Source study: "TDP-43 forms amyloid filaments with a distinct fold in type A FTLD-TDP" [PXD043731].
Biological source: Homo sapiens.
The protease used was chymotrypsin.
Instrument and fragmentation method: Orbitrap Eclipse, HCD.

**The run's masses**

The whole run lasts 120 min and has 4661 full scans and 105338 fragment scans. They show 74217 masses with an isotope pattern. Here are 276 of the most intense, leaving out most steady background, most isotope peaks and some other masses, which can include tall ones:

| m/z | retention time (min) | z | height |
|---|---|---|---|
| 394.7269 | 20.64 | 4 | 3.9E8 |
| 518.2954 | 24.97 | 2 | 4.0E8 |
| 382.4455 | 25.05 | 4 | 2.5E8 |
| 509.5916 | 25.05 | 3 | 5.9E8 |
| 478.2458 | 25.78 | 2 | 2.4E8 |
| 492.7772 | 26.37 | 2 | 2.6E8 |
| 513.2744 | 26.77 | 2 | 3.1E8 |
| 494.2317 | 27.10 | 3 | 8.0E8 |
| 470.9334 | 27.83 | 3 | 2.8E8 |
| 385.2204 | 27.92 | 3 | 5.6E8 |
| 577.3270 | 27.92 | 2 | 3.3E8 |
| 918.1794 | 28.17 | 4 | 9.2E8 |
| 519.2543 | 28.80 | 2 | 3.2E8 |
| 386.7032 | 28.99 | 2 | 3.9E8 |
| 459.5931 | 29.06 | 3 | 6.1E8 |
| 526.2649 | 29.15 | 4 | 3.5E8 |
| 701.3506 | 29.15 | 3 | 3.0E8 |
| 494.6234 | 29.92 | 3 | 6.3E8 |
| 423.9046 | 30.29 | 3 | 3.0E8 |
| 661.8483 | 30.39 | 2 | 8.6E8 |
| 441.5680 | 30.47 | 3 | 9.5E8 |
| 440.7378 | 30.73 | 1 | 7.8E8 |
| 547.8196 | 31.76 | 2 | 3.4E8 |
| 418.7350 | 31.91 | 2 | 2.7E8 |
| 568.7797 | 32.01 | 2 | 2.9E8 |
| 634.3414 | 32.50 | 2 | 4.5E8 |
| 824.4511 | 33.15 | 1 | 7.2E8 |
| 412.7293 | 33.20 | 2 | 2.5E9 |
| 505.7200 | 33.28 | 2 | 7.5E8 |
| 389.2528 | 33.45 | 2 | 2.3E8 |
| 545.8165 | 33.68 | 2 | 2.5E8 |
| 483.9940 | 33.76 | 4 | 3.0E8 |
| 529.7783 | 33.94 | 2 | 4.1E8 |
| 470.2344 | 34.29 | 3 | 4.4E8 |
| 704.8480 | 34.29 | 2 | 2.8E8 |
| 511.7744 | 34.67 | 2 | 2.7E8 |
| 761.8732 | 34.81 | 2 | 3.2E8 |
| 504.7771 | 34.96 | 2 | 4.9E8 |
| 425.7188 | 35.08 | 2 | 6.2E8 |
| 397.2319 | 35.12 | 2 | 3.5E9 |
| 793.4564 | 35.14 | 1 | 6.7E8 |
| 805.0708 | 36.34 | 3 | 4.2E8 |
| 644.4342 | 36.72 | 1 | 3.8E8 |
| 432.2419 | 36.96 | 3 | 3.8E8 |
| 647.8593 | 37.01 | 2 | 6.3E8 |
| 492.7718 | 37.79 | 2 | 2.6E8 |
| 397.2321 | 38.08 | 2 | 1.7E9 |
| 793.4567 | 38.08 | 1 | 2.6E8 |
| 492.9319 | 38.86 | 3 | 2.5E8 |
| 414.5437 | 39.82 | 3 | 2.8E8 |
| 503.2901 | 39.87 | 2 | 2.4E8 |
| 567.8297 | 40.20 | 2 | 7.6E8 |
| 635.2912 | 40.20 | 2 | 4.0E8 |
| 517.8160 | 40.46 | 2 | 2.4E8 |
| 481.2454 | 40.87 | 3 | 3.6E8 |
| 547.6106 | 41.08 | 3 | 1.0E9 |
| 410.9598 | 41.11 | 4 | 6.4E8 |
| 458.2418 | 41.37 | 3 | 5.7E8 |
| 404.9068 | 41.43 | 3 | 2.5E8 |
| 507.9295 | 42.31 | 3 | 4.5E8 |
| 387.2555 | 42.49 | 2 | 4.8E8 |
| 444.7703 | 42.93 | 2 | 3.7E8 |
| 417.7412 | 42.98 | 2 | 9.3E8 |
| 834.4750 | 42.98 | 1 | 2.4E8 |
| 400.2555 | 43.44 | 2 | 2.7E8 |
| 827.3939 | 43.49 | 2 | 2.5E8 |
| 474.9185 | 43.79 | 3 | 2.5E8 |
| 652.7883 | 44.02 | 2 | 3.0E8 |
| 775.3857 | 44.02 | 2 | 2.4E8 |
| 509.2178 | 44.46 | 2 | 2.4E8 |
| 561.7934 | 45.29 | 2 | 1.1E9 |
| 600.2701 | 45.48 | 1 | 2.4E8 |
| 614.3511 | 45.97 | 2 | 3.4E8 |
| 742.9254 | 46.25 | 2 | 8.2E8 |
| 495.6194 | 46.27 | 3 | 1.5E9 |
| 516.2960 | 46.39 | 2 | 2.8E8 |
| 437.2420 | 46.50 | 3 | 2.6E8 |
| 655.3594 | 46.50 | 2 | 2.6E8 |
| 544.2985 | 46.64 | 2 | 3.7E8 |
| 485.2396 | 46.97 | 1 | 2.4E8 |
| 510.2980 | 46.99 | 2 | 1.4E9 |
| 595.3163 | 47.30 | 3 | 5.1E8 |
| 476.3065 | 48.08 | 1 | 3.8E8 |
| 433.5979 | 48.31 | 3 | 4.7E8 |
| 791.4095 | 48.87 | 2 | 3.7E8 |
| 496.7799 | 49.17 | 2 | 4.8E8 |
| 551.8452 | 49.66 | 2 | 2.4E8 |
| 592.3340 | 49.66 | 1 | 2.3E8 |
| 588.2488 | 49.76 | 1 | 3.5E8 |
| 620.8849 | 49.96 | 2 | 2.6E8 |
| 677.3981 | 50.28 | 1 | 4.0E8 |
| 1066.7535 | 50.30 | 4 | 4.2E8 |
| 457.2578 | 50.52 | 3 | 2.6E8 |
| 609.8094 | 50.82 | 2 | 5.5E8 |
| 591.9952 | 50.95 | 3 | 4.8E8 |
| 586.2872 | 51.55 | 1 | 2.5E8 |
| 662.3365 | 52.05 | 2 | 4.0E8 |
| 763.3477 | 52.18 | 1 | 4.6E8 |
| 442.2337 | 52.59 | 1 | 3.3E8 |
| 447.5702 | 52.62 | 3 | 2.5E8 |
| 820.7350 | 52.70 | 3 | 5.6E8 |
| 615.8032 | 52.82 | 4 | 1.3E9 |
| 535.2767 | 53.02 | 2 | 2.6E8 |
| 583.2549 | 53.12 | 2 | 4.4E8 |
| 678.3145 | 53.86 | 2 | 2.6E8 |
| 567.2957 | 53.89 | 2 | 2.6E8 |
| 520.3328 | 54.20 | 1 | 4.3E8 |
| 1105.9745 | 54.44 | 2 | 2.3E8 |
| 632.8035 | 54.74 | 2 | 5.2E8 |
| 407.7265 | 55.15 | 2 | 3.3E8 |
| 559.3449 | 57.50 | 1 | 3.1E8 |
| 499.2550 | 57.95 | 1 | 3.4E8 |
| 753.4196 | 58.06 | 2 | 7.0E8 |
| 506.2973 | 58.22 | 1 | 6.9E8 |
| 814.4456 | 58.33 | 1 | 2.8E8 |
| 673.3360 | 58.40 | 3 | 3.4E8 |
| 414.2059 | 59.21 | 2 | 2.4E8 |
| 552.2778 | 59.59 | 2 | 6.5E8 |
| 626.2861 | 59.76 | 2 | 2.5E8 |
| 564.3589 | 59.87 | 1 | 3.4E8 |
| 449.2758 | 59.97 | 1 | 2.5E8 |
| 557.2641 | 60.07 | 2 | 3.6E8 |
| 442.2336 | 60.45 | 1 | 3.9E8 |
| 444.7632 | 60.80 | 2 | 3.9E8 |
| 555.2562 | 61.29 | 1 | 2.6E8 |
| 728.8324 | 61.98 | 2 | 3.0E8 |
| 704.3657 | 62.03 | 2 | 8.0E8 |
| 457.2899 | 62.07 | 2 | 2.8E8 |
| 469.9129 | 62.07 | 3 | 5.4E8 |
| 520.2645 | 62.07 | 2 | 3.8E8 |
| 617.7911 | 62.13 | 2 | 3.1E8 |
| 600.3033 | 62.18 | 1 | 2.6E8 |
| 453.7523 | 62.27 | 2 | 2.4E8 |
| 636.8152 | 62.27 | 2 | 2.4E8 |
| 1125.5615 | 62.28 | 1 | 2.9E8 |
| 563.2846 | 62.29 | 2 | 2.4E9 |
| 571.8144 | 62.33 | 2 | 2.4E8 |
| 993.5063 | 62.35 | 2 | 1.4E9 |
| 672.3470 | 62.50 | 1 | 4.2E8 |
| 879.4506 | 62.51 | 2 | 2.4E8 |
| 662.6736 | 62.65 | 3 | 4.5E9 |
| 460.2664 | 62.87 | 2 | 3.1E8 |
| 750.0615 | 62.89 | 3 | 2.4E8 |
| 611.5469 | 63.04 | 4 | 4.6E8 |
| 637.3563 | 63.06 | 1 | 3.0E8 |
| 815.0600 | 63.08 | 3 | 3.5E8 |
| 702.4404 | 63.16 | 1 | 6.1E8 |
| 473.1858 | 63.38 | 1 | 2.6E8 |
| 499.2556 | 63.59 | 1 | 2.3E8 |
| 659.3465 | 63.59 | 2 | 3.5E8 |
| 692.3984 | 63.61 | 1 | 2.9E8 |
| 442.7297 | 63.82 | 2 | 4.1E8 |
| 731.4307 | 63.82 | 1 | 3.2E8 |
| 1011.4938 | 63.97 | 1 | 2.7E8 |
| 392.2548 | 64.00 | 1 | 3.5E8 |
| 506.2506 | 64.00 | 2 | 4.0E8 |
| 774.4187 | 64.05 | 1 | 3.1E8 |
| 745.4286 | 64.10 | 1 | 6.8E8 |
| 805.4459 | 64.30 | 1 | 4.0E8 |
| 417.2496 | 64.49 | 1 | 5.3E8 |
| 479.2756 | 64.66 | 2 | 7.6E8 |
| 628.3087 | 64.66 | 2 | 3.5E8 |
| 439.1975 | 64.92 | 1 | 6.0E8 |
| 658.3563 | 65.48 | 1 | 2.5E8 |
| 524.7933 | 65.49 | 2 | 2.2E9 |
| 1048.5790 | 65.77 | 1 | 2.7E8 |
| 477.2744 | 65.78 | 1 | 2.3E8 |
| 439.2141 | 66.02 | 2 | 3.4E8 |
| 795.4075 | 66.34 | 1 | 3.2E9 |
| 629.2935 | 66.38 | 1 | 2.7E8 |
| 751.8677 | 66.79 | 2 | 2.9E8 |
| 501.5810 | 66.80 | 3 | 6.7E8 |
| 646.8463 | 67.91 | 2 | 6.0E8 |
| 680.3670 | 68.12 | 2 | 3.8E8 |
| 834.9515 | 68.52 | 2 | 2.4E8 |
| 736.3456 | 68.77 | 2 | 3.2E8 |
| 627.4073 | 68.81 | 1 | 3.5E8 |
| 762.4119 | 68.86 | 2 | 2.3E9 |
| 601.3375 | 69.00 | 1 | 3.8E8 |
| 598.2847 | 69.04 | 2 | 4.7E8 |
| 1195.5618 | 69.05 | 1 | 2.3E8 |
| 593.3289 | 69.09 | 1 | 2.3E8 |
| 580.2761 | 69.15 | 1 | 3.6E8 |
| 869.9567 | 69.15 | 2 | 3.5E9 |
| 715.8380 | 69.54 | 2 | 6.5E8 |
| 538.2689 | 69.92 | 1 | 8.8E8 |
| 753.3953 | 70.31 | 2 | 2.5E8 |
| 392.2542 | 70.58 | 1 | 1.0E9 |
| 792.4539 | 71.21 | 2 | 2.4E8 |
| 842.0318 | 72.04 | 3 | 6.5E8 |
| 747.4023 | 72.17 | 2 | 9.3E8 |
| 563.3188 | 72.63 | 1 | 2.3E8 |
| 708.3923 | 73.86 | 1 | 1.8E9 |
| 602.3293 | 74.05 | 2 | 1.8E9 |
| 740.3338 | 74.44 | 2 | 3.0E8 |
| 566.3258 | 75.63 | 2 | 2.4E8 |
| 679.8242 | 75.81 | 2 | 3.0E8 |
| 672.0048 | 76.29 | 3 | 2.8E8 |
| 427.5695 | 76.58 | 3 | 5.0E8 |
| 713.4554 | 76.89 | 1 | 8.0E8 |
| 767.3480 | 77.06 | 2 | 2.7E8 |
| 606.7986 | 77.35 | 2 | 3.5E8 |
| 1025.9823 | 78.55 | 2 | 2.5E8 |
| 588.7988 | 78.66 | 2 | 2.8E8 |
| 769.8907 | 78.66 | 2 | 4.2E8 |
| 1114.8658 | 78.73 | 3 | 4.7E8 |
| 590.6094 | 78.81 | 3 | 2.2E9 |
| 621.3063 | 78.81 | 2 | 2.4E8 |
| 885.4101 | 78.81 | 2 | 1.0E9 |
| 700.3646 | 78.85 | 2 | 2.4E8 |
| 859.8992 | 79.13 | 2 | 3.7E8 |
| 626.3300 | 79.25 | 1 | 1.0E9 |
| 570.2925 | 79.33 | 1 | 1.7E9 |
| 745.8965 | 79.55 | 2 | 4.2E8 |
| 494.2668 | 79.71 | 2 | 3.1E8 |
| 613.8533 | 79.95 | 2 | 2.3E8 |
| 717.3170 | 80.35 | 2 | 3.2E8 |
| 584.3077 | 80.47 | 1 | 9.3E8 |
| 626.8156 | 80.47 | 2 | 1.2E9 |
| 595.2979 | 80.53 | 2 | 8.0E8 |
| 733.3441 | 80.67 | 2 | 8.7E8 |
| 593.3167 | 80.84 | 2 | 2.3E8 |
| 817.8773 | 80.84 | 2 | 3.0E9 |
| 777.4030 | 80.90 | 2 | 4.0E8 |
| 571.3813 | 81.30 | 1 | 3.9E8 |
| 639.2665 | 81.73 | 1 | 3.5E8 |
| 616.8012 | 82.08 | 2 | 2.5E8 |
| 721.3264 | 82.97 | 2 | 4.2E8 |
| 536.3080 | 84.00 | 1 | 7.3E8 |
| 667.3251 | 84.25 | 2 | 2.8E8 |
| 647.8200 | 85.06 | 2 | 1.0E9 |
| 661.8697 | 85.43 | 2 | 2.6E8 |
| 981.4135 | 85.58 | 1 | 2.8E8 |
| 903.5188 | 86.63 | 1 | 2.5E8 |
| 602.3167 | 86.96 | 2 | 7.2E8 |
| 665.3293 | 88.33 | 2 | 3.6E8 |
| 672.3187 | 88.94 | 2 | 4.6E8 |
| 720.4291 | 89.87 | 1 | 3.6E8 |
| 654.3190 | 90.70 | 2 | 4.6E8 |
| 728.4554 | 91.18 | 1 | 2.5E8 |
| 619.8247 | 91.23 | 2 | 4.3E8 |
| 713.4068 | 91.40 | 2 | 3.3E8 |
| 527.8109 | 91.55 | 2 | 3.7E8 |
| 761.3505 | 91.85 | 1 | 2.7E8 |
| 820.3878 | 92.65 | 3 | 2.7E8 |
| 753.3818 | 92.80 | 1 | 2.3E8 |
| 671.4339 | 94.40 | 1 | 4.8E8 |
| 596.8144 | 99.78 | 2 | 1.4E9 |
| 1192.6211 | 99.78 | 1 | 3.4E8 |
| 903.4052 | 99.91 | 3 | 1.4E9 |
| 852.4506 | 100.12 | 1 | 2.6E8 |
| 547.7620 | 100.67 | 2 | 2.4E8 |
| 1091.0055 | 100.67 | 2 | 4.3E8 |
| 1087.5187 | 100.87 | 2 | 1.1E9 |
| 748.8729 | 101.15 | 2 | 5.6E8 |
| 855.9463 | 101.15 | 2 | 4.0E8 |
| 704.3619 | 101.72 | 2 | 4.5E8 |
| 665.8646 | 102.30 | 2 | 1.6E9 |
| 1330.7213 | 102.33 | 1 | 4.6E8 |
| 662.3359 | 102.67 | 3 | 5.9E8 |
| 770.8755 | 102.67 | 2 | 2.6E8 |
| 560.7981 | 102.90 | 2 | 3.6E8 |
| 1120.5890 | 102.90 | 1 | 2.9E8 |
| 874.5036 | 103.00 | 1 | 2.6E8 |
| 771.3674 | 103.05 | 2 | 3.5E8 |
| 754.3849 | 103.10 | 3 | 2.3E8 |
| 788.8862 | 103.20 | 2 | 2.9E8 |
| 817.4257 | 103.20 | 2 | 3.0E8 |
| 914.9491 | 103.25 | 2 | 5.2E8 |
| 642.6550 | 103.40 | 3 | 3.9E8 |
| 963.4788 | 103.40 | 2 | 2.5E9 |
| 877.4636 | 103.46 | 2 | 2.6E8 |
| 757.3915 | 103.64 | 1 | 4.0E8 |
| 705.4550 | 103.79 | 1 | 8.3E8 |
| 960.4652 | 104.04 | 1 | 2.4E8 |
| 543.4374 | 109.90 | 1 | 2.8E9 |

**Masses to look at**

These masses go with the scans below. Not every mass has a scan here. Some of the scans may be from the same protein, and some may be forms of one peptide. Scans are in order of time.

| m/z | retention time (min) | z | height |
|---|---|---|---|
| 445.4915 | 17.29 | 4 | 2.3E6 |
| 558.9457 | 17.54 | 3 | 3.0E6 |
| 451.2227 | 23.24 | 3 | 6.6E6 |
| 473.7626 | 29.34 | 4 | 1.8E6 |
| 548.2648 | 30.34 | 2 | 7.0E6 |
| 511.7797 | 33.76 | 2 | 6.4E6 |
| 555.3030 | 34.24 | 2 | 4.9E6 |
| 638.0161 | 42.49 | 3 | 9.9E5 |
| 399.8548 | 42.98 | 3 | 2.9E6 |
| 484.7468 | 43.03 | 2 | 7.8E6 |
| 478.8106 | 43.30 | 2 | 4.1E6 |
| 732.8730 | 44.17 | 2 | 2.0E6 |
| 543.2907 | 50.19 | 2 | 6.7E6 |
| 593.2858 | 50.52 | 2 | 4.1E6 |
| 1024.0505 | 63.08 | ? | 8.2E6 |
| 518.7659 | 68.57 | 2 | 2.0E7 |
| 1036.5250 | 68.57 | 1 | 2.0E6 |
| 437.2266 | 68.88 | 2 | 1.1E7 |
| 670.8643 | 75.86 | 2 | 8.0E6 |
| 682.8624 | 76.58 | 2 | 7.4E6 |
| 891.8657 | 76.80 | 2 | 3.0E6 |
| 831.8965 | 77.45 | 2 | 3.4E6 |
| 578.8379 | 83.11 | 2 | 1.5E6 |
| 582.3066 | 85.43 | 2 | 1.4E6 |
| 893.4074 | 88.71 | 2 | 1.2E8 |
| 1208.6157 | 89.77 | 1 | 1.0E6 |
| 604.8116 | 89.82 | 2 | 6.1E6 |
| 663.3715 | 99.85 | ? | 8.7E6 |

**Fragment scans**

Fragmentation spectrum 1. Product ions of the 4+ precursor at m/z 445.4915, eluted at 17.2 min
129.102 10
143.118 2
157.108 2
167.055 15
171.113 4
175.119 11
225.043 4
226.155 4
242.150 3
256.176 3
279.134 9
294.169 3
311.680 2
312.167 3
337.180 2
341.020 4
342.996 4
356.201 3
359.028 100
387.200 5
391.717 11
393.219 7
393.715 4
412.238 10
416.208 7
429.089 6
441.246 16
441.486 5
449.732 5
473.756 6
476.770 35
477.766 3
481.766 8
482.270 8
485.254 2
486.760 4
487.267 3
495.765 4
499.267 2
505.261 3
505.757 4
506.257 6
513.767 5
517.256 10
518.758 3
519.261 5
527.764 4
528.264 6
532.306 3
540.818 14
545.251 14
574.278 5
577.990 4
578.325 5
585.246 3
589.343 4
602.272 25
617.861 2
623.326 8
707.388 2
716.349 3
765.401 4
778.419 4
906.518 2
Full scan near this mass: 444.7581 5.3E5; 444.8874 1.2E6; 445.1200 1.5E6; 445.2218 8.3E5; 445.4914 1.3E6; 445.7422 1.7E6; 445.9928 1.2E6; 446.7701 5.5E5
Plausible peptides:
1. RVC[Carbamidomethyl]EGPKAVAAPRPDR - 99%
Source protein: Cold shock domain-containing protein E1 (CSDE1, O75534)
Fragment matches: y1 175.119; y3 387.200; y6++ 356.201; y7++ 391.717; y8++ 441.246; y9++ 476.770; y10++ 540.818; y11++ 589.343; y12++ 617.861; y12+++ 412.238; b2 256.176; b3 416.208; b4 545.251; b5 602.272; b8++ 449.732; b9++ 499.267; y1-H2O 157.108; y5-NH3 623.326; y5-NH3++ 312.167; y7-NH3 765.401; y10-NH3++ 532.306; b5-NH3 585.246; a4 517.256; a5 574.278; internal-AVA 242.150

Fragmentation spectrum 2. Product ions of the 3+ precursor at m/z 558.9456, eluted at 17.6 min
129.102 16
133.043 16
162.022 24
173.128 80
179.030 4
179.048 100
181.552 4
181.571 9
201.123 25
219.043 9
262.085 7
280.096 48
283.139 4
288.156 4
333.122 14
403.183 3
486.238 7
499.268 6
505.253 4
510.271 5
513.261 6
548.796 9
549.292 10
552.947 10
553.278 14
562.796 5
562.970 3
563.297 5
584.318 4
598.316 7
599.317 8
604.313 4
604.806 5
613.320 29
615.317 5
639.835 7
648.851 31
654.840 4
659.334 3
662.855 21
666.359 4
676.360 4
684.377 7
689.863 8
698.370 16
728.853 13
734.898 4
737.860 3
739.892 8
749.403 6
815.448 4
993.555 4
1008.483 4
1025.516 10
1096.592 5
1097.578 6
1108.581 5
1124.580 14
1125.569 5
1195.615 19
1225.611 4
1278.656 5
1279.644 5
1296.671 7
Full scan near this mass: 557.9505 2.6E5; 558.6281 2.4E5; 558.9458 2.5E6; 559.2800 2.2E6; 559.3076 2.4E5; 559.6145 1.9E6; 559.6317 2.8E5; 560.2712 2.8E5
Plausible peptides:
1. SISDKQRPGQQVATC[Carbamidomethyl] - 99%
Source protein: Cold shock domain-containing protein E1 (CSDE1, O75534)
Fragment matches: y1 179.048; y2 280.096; y13++ 737.860; b2 201.123; b3 288.156; b4 403.183; b6 659.334; b7 815.448; b10 1097.578; b10++ 549.292; b11 1225.611; b11++ 613.320; b12++ 662.855; b13++ 698.370; y2-H2O 262.085; y3-H2O 333.122; y13-H2O++ 728.853; b5-H2O 513.261; b11-H2O++ 604.313; b11-NH3++ 604.806; b13-NH3++ 689.863; b14-H2O++ 739.892; a2 173.128; prec-H2O+++ 552.947; prec-NH3+++ 553.278; internal-PGQ 283.139; internal-PGQQV 510.271; Imm-C(cam) 133.043

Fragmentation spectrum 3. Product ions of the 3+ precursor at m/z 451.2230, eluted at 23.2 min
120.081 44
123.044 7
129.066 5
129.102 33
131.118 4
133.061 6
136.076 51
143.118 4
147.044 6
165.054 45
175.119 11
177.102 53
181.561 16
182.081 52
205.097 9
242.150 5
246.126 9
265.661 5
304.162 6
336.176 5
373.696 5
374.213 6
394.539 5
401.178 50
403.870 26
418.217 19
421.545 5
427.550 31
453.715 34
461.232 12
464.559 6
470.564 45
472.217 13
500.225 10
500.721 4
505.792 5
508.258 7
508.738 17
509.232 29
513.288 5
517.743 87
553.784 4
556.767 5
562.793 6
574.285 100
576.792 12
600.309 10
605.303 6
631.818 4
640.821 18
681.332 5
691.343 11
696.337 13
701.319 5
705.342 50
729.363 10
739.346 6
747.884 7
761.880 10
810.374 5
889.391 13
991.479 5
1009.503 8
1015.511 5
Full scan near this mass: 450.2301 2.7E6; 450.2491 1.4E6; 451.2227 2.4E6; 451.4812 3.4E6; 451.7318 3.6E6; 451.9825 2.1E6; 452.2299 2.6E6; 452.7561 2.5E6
Plausible peptides:
1. GFIQC[Carbamidomethyl]SERQAR - 99%
Source protein: Cold shock domain-containing protein E1 (CSDE1, O75534)
Fragment matches: y1 175.119; y3 374.213; y4++ 265.661; y6++ 373.696; y7++ 453.715; y8++ 517.743; y9++ 574.285; b2 205.097; y4-NH3 513.288; y6-NH3 729.363; y7-NH3 889.391; y8-H2O++ 508.738; y8-NH3++ 509.232; a2 177.102; Imm-F 120.081

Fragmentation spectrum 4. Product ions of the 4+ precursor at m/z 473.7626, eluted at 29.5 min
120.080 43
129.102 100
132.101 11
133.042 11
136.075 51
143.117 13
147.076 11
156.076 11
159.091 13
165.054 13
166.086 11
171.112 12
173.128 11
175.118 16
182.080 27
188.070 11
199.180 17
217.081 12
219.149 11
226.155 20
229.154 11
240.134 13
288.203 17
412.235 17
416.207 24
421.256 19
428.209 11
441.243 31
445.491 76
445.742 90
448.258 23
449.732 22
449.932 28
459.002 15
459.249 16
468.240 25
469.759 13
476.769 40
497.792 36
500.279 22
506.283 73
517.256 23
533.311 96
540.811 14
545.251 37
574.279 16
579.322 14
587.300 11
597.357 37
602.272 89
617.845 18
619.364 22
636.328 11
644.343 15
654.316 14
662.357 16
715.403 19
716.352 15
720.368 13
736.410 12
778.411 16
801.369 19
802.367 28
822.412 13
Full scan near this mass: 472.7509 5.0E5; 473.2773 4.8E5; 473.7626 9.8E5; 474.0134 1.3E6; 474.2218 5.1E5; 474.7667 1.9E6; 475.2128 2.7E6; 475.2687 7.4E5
Relative to scan 1, this peptide measures about 113.08 Da heavier. Recurring here: scan 1's b3, b4, b5 and b8++. Moved by the same mass, divided by the ion's charge: that scan's y1 to 288.203 (y2 here), y3 to 500.279 (y4 here), y7++ to 448.258 (y8++ here), y8++ to 497.792 (y9++ here), y9++ to 533.311 (y10++ here).
Plausible peptides:
1. RVC[Carbamidomethyl]EGPKAVAAPRPDRL - 99%
Source protein: Cold shock domain-containing protein E1 (CSDE1, O75534)
Fragment matches: y1 132.101; y2 288.203; y4 500.279; y8++ 448.258; y9++ 497.792; y10++ 533.311; y11++ 597.357; y13+++ 449.932; y16+++ 579.322; b3 416.207; b4 545.251; b5 602.272; b8++ 449.732; y6-NH3 736.410; b2-NH3++ 120.080; a4 517.256; a5 574.279; internal-AAP 240.134; Imm-C(cam) 133.042

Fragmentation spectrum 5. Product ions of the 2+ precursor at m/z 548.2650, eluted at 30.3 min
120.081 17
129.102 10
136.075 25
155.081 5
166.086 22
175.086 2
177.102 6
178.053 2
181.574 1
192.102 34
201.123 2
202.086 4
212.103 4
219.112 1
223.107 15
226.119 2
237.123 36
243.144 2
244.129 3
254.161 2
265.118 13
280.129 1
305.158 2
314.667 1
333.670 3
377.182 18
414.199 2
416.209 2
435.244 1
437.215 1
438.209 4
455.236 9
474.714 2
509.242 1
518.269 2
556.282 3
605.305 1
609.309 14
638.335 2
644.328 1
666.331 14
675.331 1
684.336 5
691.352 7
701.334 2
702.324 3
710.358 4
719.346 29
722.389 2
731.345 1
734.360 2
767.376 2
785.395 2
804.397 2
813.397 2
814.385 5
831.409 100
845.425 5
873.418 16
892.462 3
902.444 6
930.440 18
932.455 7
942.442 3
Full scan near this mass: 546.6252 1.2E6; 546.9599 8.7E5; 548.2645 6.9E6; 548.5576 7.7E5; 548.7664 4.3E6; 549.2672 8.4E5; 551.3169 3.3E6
Plausible peptides:
1. YTPRSNPGGF - 99%
Source protein: Centromere protein V (CENPV, Q7Z7K6)
Fragment matches: y1 166.086; y2 223.107; y3 280.129; y4 377.182; y7 734.360; y8 831.409; y8++ 416.209; y9 932.455; b2 265.118; b4 518.269; b5 605.305; b6 719.346; b8 873.418; b8++ 437.215; b9 930.440; y8-H2O 813.397; y8-NH3 814.385; b6-H2O 701.334; b6-NH3 702.324; a2 237.123; a6 691.352; a8 845.425; a9 902.444; internal-PG 155.081; internal-NP 212.103; internal-PR 254.161; internal-PRSN 455.236; internal-PRSNPG 609.309; Imm-F 120.081; Imm-Y 136.075

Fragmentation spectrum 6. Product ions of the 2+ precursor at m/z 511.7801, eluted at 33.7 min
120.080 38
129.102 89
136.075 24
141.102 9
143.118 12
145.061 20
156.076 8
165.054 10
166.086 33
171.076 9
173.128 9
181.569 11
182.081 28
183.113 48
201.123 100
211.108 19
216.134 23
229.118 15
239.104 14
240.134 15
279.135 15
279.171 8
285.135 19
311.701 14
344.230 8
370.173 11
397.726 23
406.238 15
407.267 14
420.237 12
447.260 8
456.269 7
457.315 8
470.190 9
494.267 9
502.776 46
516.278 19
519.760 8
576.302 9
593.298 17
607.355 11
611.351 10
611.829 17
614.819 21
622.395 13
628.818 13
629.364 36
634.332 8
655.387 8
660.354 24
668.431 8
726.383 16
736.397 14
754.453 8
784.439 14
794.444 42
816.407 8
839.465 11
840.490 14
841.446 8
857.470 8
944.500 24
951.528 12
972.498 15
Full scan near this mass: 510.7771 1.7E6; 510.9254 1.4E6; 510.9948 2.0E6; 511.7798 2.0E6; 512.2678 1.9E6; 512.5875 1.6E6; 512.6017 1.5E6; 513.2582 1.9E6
Plausible peptides:
1. EVGDSKKLF - 99%
Source protein: Cold shock domain-containing protein E1 (CSDE1, O75534)
Fragment matches: y1 166.086; y2 279.171; y3 407.267; y5 622.395; y5++ 311.701; y7 794.444; y7++ 397.726; y8++ 447.260; b2 229.118; b8 857.470; b2-H2O 211.108; b5-H2O 470.190; b7-H2O 726.383; b8-H2O 839.465; b8-H2O++ 420.237; a2 201.123; prec-H2O++ 502.776; internal-SKK 344.230; internal-SKKL 457.315; Imm-F 120.080

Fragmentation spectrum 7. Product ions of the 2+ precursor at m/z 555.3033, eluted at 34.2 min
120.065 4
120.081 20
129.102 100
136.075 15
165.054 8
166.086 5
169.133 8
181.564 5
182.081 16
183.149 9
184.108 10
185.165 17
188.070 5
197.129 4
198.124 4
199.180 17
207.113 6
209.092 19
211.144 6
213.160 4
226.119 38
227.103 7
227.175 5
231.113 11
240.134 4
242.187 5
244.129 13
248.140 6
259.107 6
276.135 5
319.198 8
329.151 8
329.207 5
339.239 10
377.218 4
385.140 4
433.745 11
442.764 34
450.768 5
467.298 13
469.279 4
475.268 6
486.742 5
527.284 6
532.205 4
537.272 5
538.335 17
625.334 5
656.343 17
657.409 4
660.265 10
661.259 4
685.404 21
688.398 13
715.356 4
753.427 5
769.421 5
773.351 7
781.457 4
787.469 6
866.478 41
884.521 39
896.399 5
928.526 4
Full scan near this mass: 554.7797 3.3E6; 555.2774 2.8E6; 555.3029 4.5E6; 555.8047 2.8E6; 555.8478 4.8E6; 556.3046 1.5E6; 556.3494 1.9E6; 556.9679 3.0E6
Plausible peptides:
1. DKPIKQAFY - 99%
Source protein: Transmembrane protein 245 (TMEM245, Q9H330)
Fragment matches: y1 182.081; y2 329.151; y5 656.343; y6 769.421; y7 866.478; y7++ 433.745; b2 244.129; b7 781.457; b8 928.526; b2-H2O 226.119; b2-NH3 227.103; internal-KPI 339.239; internal-PIKQ 467.298; internal-KQAF 475.268; internal-PIKQA 538.335; internal-PIKQAF 685.404; Imm-F 120.081; Imm-Y 136.075

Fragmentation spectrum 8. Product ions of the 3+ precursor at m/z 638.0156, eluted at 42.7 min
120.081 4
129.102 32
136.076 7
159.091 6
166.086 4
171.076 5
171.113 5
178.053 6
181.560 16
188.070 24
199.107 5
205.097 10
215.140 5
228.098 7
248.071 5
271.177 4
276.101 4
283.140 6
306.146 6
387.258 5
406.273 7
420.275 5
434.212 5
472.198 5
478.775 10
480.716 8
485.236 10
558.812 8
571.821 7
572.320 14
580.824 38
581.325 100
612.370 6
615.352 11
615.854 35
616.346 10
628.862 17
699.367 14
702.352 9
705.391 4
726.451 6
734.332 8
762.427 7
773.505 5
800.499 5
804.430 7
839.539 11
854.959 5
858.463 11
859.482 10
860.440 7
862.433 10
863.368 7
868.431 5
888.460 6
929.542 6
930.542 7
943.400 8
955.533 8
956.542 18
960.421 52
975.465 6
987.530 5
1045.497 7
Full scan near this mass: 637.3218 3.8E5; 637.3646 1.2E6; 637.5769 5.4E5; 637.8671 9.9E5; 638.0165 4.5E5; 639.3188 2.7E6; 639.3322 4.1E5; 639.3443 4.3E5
Plausible peptides:
1. VKIKQEILPEERMNGQ - 90%
Source protein: Cold shock domain-containing protein E1 (CSDE1, O75534)
Fragment matches: y6 734.332; y7 863.368; y8 960.421; y8++ 480.716; b6 726.451; b7 839.539; b7++ 420.275; y8-NH3 943.400; y8-NH3++ 472.198

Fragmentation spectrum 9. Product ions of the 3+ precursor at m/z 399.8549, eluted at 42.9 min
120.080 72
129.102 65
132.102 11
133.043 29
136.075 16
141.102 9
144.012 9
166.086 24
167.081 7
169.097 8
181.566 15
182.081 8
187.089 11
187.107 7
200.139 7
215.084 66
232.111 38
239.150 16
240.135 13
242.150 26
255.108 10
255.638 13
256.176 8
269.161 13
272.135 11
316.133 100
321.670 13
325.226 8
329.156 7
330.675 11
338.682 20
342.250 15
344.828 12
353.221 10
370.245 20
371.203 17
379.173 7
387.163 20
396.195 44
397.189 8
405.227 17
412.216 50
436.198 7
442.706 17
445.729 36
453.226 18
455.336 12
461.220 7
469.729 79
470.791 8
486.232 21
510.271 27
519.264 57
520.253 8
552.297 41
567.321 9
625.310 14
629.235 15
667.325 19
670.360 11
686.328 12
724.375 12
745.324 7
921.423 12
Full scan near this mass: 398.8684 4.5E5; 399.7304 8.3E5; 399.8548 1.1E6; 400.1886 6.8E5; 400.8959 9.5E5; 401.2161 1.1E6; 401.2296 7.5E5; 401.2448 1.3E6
Plausible peptides:
1. C[Carbamidomethyl]VDRDVRMF - 99%
Source protein: Cold shock domain-containing protein E1 (CSDE1, O75534)
Fragment matches: y1 166.086; y3 453.226; y4 552.297; y5 667.325; y6++ 412.216; y7++ 469.729; y8++ 519.264; b6 745.324; y3-NH3 436.198; y7-NH3 921.423; y7-NH3++ 461.220; b5-NH3 629.235; b7-NH3++ 442.706; a1 133.043; a2 232.111; internal-VDR 371.203; internal-DRD 387.163; internal-VDRD 486.232; Imm-F 120.080

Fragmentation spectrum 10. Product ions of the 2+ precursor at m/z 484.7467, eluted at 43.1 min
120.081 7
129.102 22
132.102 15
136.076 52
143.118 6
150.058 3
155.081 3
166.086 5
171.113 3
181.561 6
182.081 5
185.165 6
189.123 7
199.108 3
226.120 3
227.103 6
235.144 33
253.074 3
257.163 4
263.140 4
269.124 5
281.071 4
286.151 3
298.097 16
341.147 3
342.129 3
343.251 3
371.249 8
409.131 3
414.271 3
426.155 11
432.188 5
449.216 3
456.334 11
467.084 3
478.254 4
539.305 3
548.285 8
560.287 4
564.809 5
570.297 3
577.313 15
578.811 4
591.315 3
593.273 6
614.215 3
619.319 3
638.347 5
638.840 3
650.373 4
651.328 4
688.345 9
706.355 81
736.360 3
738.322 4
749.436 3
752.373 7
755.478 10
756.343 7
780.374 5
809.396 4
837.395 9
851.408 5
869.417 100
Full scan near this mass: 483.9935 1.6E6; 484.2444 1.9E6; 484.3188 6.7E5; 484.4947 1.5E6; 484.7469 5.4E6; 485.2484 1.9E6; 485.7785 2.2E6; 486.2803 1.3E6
Plausible peptides:
1. VYERMTGL - 99%
Source protein: NF-kappa-B-repressing factor (NKRF, O15226)
Fragment matches: y1 132.102; y2 189.123; y5 577.313; y6 706.355; y7 869.417; b2 263.140; b4 548.285; b6 780.374; b7 837.395; y2-H2O 171.113; y5-NH3 560.287; y6-H2O 688.345; y7-H2O 851.408; a2 235.144; a6 752.373; a7 809.396; internal-ER 286.151; internal-YER 449.216; Imm-Y 136.076

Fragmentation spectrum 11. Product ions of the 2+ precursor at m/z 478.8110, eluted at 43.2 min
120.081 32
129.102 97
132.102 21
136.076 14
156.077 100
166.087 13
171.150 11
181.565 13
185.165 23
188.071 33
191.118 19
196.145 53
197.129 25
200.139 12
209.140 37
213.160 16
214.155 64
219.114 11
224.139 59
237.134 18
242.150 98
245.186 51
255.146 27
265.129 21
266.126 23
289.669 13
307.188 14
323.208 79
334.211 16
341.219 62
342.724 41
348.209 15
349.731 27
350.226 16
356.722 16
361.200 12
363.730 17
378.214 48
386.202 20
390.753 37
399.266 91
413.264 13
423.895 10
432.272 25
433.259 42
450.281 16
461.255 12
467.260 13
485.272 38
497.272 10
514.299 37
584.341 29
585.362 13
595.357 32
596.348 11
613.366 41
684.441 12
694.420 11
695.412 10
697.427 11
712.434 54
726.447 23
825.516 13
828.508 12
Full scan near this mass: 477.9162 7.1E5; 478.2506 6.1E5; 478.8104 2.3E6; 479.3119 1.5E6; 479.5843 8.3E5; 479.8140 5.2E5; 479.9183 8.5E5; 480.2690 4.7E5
Plausible peptides:
1. KGEAKVVLL - 99%
Source protein: Synaptobrevin homolog YKT6 (YKT6, O15498)
Fragment matches: y1 132.102; y2 245.186; b4 386.202; b5 514.299; b6 613.366; b6++ 307.188; b7 712.434; b7++ 356.722; b8 825.516; b8++ 413.264; b5-NH3 497.272; b6-H2O 595.357; b7-H2O 694.420; b7-NH3 695.412; b7-NH3++ 348.209; a7 684.441

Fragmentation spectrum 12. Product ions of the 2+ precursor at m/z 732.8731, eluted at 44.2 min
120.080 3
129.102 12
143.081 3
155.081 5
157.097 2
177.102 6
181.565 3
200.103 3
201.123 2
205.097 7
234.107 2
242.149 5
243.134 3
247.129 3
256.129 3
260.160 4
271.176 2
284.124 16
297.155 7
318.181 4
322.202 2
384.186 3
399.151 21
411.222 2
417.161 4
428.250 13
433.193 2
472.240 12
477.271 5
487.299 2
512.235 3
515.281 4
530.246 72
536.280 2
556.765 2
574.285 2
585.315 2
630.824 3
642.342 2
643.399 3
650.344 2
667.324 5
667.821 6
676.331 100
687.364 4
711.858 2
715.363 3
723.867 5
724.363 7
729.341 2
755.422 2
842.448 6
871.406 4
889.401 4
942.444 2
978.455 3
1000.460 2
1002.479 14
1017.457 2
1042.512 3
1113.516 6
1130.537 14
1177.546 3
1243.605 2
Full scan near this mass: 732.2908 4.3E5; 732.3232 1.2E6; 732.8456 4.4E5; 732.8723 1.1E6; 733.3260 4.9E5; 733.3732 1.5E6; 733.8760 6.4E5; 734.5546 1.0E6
Relative to scan 3, the neutral mass is about 113.08 Da heavier. Recurring here: that scan's b2. Moved by the same mass, divided by the ion's charge: scan 3's y3 to 487.299 (y4 here), y8++ to 574.285 (y9++ here), y9++ to 630.824 (y10++ here).
Plausible peptides:
1. GFIQC[Carbamidomethyl]SERQARL - 99%
Source protein: Cold shock domain-containing protein E1 (CSDE1, O75534)
Fragment matches: y4 487.299; y5 643.399; y9++ 574.285; y10++ 630.824; b2 205.097; b3 318.181; b8 978.455; b10 1177.546; b11++ 667.324; y2-NH3 271.176; y6-NH3 755.422; y7-NH3 842.448; y8-NH3 1002.479; y9-NH3 1130.537; a2 177.102; prec-H2O++ 723.867; prec-NH3++ 724.363; Imm-F 120.080; b11++ isotope 667.821

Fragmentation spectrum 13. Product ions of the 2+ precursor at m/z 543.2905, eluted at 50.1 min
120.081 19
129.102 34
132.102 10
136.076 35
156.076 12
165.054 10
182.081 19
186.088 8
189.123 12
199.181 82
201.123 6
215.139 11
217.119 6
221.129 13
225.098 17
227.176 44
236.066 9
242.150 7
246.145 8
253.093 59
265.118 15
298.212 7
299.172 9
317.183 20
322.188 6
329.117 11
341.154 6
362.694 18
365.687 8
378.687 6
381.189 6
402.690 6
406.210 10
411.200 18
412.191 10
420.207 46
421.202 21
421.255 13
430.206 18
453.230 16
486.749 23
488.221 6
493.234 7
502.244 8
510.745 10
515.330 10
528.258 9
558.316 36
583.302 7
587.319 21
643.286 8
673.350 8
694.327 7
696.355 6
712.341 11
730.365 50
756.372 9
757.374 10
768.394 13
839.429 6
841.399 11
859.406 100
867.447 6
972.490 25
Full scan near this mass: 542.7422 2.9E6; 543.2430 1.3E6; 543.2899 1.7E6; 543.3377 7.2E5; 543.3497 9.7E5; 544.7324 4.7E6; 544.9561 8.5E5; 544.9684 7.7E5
Plausible peptides:
1. LLEGDHVRF - 99%
Source protein: Cold shock domain-containing protein E1 (CSDE1, O75534)
Fragment matches: y2 322.188; y3 421.255; y4 558.316; y6 730.365; y6++ 365.687; y7 859.406; y7++ 430.206; y8 972.490; y8++ 486.749; b2 227.176; y7-H2O 841.399; y7-H2O++ 421.202; a2 199.181; internal-DH-CO 225.098; internal-DH 253.093; Imm-F 120.081

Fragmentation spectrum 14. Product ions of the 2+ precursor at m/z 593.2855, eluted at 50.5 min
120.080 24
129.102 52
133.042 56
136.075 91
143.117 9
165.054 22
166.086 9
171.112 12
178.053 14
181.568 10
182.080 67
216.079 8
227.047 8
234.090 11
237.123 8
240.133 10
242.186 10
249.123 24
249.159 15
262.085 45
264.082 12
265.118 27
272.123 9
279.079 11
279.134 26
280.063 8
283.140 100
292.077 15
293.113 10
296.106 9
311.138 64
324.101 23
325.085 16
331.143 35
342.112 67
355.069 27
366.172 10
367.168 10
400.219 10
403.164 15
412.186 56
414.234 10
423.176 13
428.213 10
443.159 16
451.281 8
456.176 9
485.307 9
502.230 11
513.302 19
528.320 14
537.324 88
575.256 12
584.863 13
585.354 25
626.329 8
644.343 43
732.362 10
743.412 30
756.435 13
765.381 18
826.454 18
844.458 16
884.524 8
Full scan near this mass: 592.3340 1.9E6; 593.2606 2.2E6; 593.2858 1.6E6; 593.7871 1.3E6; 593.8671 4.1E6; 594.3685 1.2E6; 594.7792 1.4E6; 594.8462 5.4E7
Plausible peptides:
1. LKGDVMVTC[Carbamidomethyl]Y - 99%
Source protein: Tensin-2 (TNS2, Q63HR2)
Fragment matches: y1 182.080; y2 342.112; y3 443.159; b2 242.186; b4 414.234; b5 513.302; b6 644.343; b7 743.412; b8 844.458; y2-H2O 324.101; b6-H2O 626.329; b8-H2O 826.454; a5 485.307; internal-GDV 272.123; internal-KGDV 400.219; internal-GDVM 403.164; Imm-C(cam) 133.042; Imm-Y 136.075

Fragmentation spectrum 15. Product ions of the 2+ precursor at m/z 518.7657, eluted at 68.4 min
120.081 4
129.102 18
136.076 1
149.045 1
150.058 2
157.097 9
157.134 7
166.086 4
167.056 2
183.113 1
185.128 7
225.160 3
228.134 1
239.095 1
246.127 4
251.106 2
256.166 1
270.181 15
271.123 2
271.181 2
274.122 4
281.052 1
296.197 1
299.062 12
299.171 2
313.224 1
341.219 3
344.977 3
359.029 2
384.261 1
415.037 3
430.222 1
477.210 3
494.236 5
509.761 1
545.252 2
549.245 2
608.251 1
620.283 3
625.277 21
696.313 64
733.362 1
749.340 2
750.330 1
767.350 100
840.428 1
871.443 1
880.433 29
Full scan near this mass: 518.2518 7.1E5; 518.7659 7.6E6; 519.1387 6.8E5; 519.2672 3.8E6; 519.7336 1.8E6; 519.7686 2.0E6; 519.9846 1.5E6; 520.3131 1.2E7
Plausible peptides:
1. GVIAAMRDGF - 99%
Source protein: Cold shock domain-containing protein E1 (CSDE1, O75534)
Fragment matches: y1 166.086; y4 494.236; y5 625.277; y6 696.313; y7 767.350; y8 880.433; b2 157.097; b3 270.181; b4 341.219; b9 871.443; y4-NH3 477.210; y5-NH3 608.251; y7-H2O 749.340; y7-NH3 750.330; a2 129.102; a4 313.224; prec-H2O++ 509.761; internal-IA-CO 157.134; internal-IA 185.128; internal-IAA 256.166; internal-AAM 274.122; internal-AAMR 430.222; Imm-F 120.081

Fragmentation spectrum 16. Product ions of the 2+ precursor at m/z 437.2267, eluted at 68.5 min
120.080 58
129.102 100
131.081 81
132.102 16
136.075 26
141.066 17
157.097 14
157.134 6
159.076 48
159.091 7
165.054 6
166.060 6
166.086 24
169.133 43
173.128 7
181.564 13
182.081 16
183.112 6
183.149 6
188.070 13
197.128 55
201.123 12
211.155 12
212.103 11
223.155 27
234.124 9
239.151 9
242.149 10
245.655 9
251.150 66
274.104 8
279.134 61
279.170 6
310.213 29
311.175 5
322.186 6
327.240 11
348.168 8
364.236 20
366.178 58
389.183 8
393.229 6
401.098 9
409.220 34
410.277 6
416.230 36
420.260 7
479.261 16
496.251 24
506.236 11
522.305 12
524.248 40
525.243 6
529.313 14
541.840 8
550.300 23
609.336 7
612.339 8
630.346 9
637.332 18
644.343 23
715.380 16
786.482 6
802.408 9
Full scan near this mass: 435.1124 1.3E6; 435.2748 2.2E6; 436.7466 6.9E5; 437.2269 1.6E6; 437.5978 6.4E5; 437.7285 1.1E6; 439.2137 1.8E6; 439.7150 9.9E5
Plausible peptides:
1. ASADLHIF - 99%
Source protein: Centromere protein V (CENPV, Q7Z7K6)
Fragment matches: y1 166.086; y2 279.170; y3 416.230; y4 529.313; y5 644.343; y6 715.380; y7 802.408; b2 159.076; b2-H2O 141.066; b3-H2O 212.103; a2 131.081; internal-SAD 274.104; internal-LHI 364.236; internal-DLH 366.178; internal-DLHI 479.261; Imm-F 120.080

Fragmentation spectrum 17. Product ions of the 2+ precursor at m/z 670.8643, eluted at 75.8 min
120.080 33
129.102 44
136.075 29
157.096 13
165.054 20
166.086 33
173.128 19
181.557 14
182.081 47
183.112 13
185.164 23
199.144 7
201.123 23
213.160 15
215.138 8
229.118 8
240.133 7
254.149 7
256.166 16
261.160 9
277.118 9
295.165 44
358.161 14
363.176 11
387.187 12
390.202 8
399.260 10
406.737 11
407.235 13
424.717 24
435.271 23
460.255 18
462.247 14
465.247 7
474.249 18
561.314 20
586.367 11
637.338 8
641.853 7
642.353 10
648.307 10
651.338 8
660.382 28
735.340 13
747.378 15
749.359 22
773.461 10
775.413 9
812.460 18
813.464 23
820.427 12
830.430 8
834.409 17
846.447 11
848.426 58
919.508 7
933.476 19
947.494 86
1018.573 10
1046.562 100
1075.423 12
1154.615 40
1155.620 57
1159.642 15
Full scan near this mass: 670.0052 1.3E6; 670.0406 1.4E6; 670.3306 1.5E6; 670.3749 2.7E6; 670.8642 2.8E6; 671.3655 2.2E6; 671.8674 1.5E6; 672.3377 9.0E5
Plausible peptides:
1. LSADPQHVVVLY - 99%
Source protein: Tensin-2 (TNS2, Q63HR2)
Fragment matches: y1 182.081; y2 295.165; b2 201.123; b4 387.187; b7 749.359; b8 848.426; b8++ 424.717; b9 947.494; b9++ 474.249; b10 1046.562; b11 1159.642; b2-H2O 183.112; b3-H2O 254.149; b9-H2O++ 465.247; a2 173.128; a8 820.427; a10 1018.573; internal-VL-CO 185.164; internal-VV 199.144; internal-VL 213.160; internal-PQH 363.176; internal-HVVV 435.271; internal-PQHV 462.247; internal-PQHVV 561.314; internal-PQHVVV 660.382; Imm-Y 136.075

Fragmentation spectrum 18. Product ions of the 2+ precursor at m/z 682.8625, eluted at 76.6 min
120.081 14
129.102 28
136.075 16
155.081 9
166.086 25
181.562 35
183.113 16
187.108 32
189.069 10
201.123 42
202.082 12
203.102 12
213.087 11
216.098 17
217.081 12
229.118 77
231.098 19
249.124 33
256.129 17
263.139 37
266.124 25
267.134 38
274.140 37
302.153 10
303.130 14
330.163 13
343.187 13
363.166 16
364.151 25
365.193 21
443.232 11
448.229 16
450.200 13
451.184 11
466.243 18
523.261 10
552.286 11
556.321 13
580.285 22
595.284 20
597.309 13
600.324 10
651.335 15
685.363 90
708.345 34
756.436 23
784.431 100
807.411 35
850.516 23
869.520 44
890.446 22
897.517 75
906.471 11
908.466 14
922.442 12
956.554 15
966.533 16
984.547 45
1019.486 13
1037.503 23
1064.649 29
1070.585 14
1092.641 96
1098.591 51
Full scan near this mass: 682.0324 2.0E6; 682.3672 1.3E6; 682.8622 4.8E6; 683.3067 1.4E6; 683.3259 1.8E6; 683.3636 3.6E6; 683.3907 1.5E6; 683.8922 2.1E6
Plausible peptides:
1. RATNIEVLSNTF - 99%
Source protein: Cold shock domain-containing protein E1 (CSDE1, O75534)
Fragment matches: y1 166.086; y2 267.134; b4 443.232; b5 556.321; b6 685.363; b6++ 343.187; b7 784.431; b8 897.517; b9 984.547; b10 1098.591; b11++ 600.324; y2-H2O 249.124; y3-H2O 363.166; y3-NH3 364.151; y4-H2O 450.200; y4-NH3 451.184; b9-H2O 966.533; a7 756.436; a8 869.520; a9 956.554; internal-SNT 303.130; Imm-F 120.081

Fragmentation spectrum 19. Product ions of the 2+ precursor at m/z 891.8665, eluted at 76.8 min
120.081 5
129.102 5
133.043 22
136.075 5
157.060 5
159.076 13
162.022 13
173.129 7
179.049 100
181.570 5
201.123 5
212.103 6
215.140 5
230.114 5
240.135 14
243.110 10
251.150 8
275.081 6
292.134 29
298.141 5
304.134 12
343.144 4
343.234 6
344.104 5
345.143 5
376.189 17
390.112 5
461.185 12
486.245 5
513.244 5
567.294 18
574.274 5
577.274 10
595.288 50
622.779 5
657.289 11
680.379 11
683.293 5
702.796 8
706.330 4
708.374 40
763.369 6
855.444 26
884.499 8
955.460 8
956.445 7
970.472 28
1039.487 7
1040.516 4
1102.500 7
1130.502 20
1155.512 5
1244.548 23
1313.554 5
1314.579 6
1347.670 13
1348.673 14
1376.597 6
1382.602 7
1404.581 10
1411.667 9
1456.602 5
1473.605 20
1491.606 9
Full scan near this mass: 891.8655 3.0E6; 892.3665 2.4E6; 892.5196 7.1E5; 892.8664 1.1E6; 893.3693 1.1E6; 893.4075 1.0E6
Plausible peptides:
1. ASADLHIFDC[Carbamidomethyl]NC[Carbamidomethyl]SIC[Carbamidomethyl] - 99%
Source protein: Centromere protein V (CENPV, Q7Z7K6)
Fragment matches: y1 179.049; y2 292.134; b2 159.076; b3 230.114; b4 345.143; b6 595.288; b7 708.374; b8 855.444; b9 970.472; b10 1130.502; b11 1244.548; b11++ 622.779; b12 1404.581; b12++ 702.796; b13 1491.606; b3-H2O 212.103; b6-H2O 577.274; b13-H2O 1473.605; a6 567.294; a7 680.379; a10 1102.500; internal-SI-CO 173.129; internal-SI 201.123; internal-LH 251.150; internal-C[Carbamidomethyl]N 275.081; internal-IFD 376.189; internal-DC[Carbamidomethyl]N 390.112; Imm-F 120.081; Imm-C(cam) 133.043

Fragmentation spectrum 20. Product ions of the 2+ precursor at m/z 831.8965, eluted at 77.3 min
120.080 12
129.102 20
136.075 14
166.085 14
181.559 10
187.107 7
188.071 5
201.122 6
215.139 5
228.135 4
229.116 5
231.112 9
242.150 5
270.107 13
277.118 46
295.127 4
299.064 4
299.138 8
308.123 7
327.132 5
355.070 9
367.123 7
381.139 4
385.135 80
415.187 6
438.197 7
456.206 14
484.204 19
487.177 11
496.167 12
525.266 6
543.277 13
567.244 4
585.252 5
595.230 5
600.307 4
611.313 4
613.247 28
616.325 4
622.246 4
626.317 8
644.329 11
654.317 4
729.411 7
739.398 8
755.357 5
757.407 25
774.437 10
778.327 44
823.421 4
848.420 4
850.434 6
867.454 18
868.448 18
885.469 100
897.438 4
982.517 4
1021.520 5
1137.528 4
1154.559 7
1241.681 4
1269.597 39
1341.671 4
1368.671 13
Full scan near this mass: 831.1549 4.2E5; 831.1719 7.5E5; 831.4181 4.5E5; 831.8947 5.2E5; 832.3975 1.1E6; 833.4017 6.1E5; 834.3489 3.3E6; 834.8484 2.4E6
Plausible peptides:
1. KGDLETLQPGDDVEF - 99%
Source protein: Cold shock domain-containing protein E1 (CSDE1, O75534)
Fragment matches: y1 166.085; y2 295.127; y7 778.327; b5 543.277; b6 644.329; b7 757.407; b8 885.469; b9 982.517; b11 1154.559; b12 1269.597; b13 1368.671; y2-H2O 277.118; b5-H2O 525.266; b6-H2O 626.317; b7-H2O 739.398; b8-H2O 867.454; b8-NH3 868.448; b10-H2O 1021.520; b11-NH3 1137.528; a7 729.411; internal-DL-CO 201.122; internal-TL 215.139; internal-DL 229.116; internal-LQ 242.150; internal-PGD 270.107; internal-PGDD 385.135; internal-PGDDV 484.204; internal-PGDDVE 613.247; Imm-F 120.080

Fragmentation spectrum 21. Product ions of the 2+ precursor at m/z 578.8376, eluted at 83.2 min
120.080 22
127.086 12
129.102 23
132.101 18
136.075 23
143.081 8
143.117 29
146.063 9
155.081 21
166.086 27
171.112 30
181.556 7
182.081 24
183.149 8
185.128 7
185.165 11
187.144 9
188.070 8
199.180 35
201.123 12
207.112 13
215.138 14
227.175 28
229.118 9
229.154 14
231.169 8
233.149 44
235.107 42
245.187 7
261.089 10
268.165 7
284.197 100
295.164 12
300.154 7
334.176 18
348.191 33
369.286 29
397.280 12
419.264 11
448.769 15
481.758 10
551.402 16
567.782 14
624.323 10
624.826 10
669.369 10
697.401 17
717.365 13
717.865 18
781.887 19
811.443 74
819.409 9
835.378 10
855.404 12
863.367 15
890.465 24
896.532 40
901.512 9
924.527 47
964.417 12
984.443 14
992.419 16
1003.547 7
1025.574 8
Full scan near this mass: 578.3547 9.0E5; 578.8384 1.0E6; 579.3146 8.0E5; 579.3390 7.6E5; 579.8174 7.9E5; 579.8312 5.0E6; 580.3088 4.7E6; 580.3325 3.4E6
Plausible peptides:
1. AALGRLDNITL - 95%
Source protein: Sestrin-1 (SESN1, Q9Y6P5)
Fragment matches: y1 132.101; y2 233.149; y8 901.512; b2 143.081; b7 697.401; b8 811.443; b9 924.527; b10 1025.574; y2-H2O 215.138; a9 896.532

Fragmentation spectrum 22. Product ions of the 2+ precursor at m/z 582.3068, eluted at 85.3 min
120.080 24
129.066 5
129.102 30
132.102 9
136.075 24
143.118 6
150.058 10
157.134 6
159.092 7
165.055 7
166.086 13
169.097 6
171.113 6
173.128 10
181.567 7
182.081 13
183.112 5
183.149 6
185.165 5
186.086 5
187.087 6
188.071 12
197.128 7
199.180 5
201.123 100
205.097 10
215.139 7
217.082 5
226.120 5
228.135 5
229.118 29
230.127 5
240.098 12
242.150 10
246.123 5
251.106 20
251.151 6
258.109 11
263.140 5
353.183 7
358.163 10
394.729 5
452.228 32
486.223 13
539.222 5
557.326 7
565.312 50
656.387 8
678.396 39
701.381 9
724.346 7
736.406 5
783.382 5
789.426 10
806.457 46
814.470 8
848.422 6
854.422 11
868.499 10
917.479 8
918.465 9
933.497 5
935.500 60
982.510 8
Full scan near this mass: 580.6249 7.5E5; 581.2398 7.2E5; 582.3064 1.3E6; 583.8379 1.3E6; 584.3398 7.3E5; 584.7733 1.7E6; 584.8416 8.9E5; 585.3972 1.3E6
Plausible peptides:
1. DIEQIIRNY - 99%
Source protein: NF-kappa-B-repressing factor (NKRF, O15226)
Fragment matches: y1 182.081; y3 452.228; y4 565.312; y5 678.396; y6 806.457; y7 935.500; b2 229.118; b3 358.163; b4 486.223; b7 868.499; y6-NH3 789.426; y7-H2O 917.479; y7-NH3 918.465; a2 201.123; internal-EQ-H2O 240.098; internal-QI 242.150; internal-EQ 258.109; Imm-Y 136.075

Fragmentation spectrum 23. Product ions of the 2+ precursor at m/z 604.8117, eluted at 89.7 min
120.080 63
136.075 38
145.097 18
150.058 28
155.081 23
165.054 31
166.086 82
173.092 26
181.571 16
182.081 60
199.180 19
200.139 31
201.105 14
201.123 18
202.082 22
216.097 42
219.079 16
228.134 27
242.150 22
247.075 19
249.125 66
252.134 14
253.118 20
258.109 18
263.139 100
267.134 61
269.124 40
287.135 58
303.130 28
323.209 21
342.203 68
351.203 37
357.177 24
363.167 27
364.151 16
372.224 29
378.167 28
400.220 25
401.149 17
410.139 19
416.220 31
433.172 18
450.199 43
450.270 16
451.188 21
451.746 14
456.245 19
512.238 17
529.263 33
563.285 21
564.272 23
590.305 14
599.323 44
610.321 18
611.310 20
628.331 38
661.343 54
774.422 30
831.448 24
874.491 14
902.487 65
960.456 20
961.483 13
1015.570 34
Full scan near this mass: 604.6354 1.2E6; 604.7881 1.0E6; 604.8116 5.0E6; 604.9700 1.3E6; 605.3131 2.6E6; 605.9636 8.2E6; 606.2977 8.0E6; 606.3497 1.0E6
Against scan 18, this peptide measures about 156.10 Da lighter. The peaks in common include that scan's y1 and y2. Shifted by that mass: that scan's b4 to 287.135 (b3 here), b5 to 400.220 (b4 here), b6 to 529.263 (b5 here), b7 to 628.331 (b6 here).
Plausible peptides:
1. ATNIEVLSNTF - 99%
Source protein: Cold shock domain-containing protein E1 (CSDE1, O75534)
Fragment matches: y1 166.086; y2 267.134; b2 173.092; b3 287.135; b4 400.220; b5 529.263; b6 628.331; y2-H2O 249.125; y3-H2O 363.167; y3-NH3 364.151; y4-H2O 450.199; y4-NH3 451.188; y5-H2O 563.285; y5-NH3 564.272; b2-H2O 155.081; b3-H2O 269.124; b5-NH3 512.238; b6-H2O 610.321; b6-NH3 611.310; a2 145.097; a4 372.224; internal-SNT 303.130; internal-IEV 342.203; internal-NIE 357.177; internal-NIEV 456.245; Imm-F 120.080

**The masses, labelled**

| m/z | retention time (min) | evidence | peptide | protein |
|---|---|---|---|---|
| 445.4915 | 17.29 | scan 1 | RVC[Carbamidomethyl]EGPKAVAAPRPDR | CSDE1 |
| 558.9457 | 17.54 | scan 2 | SISDKQRPGQQVATC[Carbamidomethyl] | CSDE1 |
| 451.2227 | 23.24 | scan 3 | GFIQC[Carbamidomethyl]SERQAR | CSDE1 |
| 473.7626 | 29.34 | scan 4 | RVC[Carbamidomethyl]EGPKAVAAPRPDRL | CSDE1 |
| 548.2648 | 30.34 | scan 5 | YTPRSNPGGF | CENPV |
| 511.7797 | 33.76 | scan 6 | EVGDSKKLF | CSDE1 |
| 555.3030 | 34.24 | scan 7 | DKPIKQAFY | TMEM245 |
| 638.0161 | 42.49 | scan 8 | VKIKQEILPEERMNGQ | CSDE1 |
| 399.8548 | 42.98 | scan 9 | C[Carbamidomethyl]VDRDVRMF | CSDE1 |
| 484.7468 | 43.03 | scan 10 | VYERMTGL | NKRF |
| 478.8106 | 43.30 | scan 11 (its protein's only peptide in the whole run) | KGEAKVVLL | YKT6 (rests on one peptide) |
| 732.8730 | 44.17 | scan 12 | GFIQC[Carbamidomethyl]SERQARL | CSDE1 |
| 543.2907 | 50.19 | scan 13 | LLEGDHVRF | CSDE1 |
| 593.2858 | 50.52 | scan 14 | LKGDVMVTC[Carbamidomethyl]Y | TNS2 |
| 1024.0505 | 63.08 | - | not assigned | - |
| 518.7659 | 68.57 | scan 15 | GVIAAMRDGF | CSDE1 |
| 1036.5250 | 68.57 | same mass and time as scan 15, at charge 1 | GVIAAMRDGF | CSDE1 |
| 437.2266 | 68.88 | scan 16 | ASADLHIF | CENPV |
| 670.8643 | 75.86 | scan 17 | LSADPQHVVVLY | TNS2 |
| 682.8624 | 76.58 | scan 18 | RATNIEVLSNTF | CSDE1 |
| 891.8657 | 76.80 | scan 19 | ASADLHIFDC[Carbamidomethyl]NC[Carbamidomethyl]SIC[Carbamidomethyl] | CENPV |
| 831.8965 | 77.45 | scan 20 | KGDLETLQPGDDVEF | CSDE1 |
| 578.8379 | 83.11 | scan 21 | AALGRLDNITL | SESN1 |
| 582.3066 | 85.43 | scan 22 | DIEQIIRNY | NKRF |
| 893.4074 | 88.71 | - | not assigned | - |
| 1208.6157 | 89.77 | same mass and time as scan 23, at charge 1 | ATNIEVLSNTF | CSDE1 |
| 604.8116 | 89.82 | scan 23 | ATNIEVLSNTF | CSDE1 |
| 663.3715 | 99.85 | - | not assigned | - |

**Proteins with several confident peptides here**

- Scans 1, 2, 3, 4, 6, 8, 9, 12, 13, 15, 18, 20 and 23: 13 peptides of Cold shock domain-containing protein E1 (CSDE1, O75534). These scans cover residues 38-49, 88-103, 217-231, 310-318, 330-341, 351-360, 365-373, 492-506, 691-699 and 737-753 of its 798 residues.
- Scans 5, 16 and 19: 3 peptides of Centromere protein V (CENPV, Q7Z7K6). These scans cover residues 163-177 and 225-234 of its 275 residues.
- Scans 10 and 22: 2 peptides of NF-kappa-B-repressing factor (NKRF, O15226). These scans cover residues 469-476 and 605-613 of its 690 residues.
- Scans 14 and 17: 2 peptides of Tensin-2 (TNS2, Q63HR2). These scans cover residues 219-230 and 360-369 of its 1409 residues.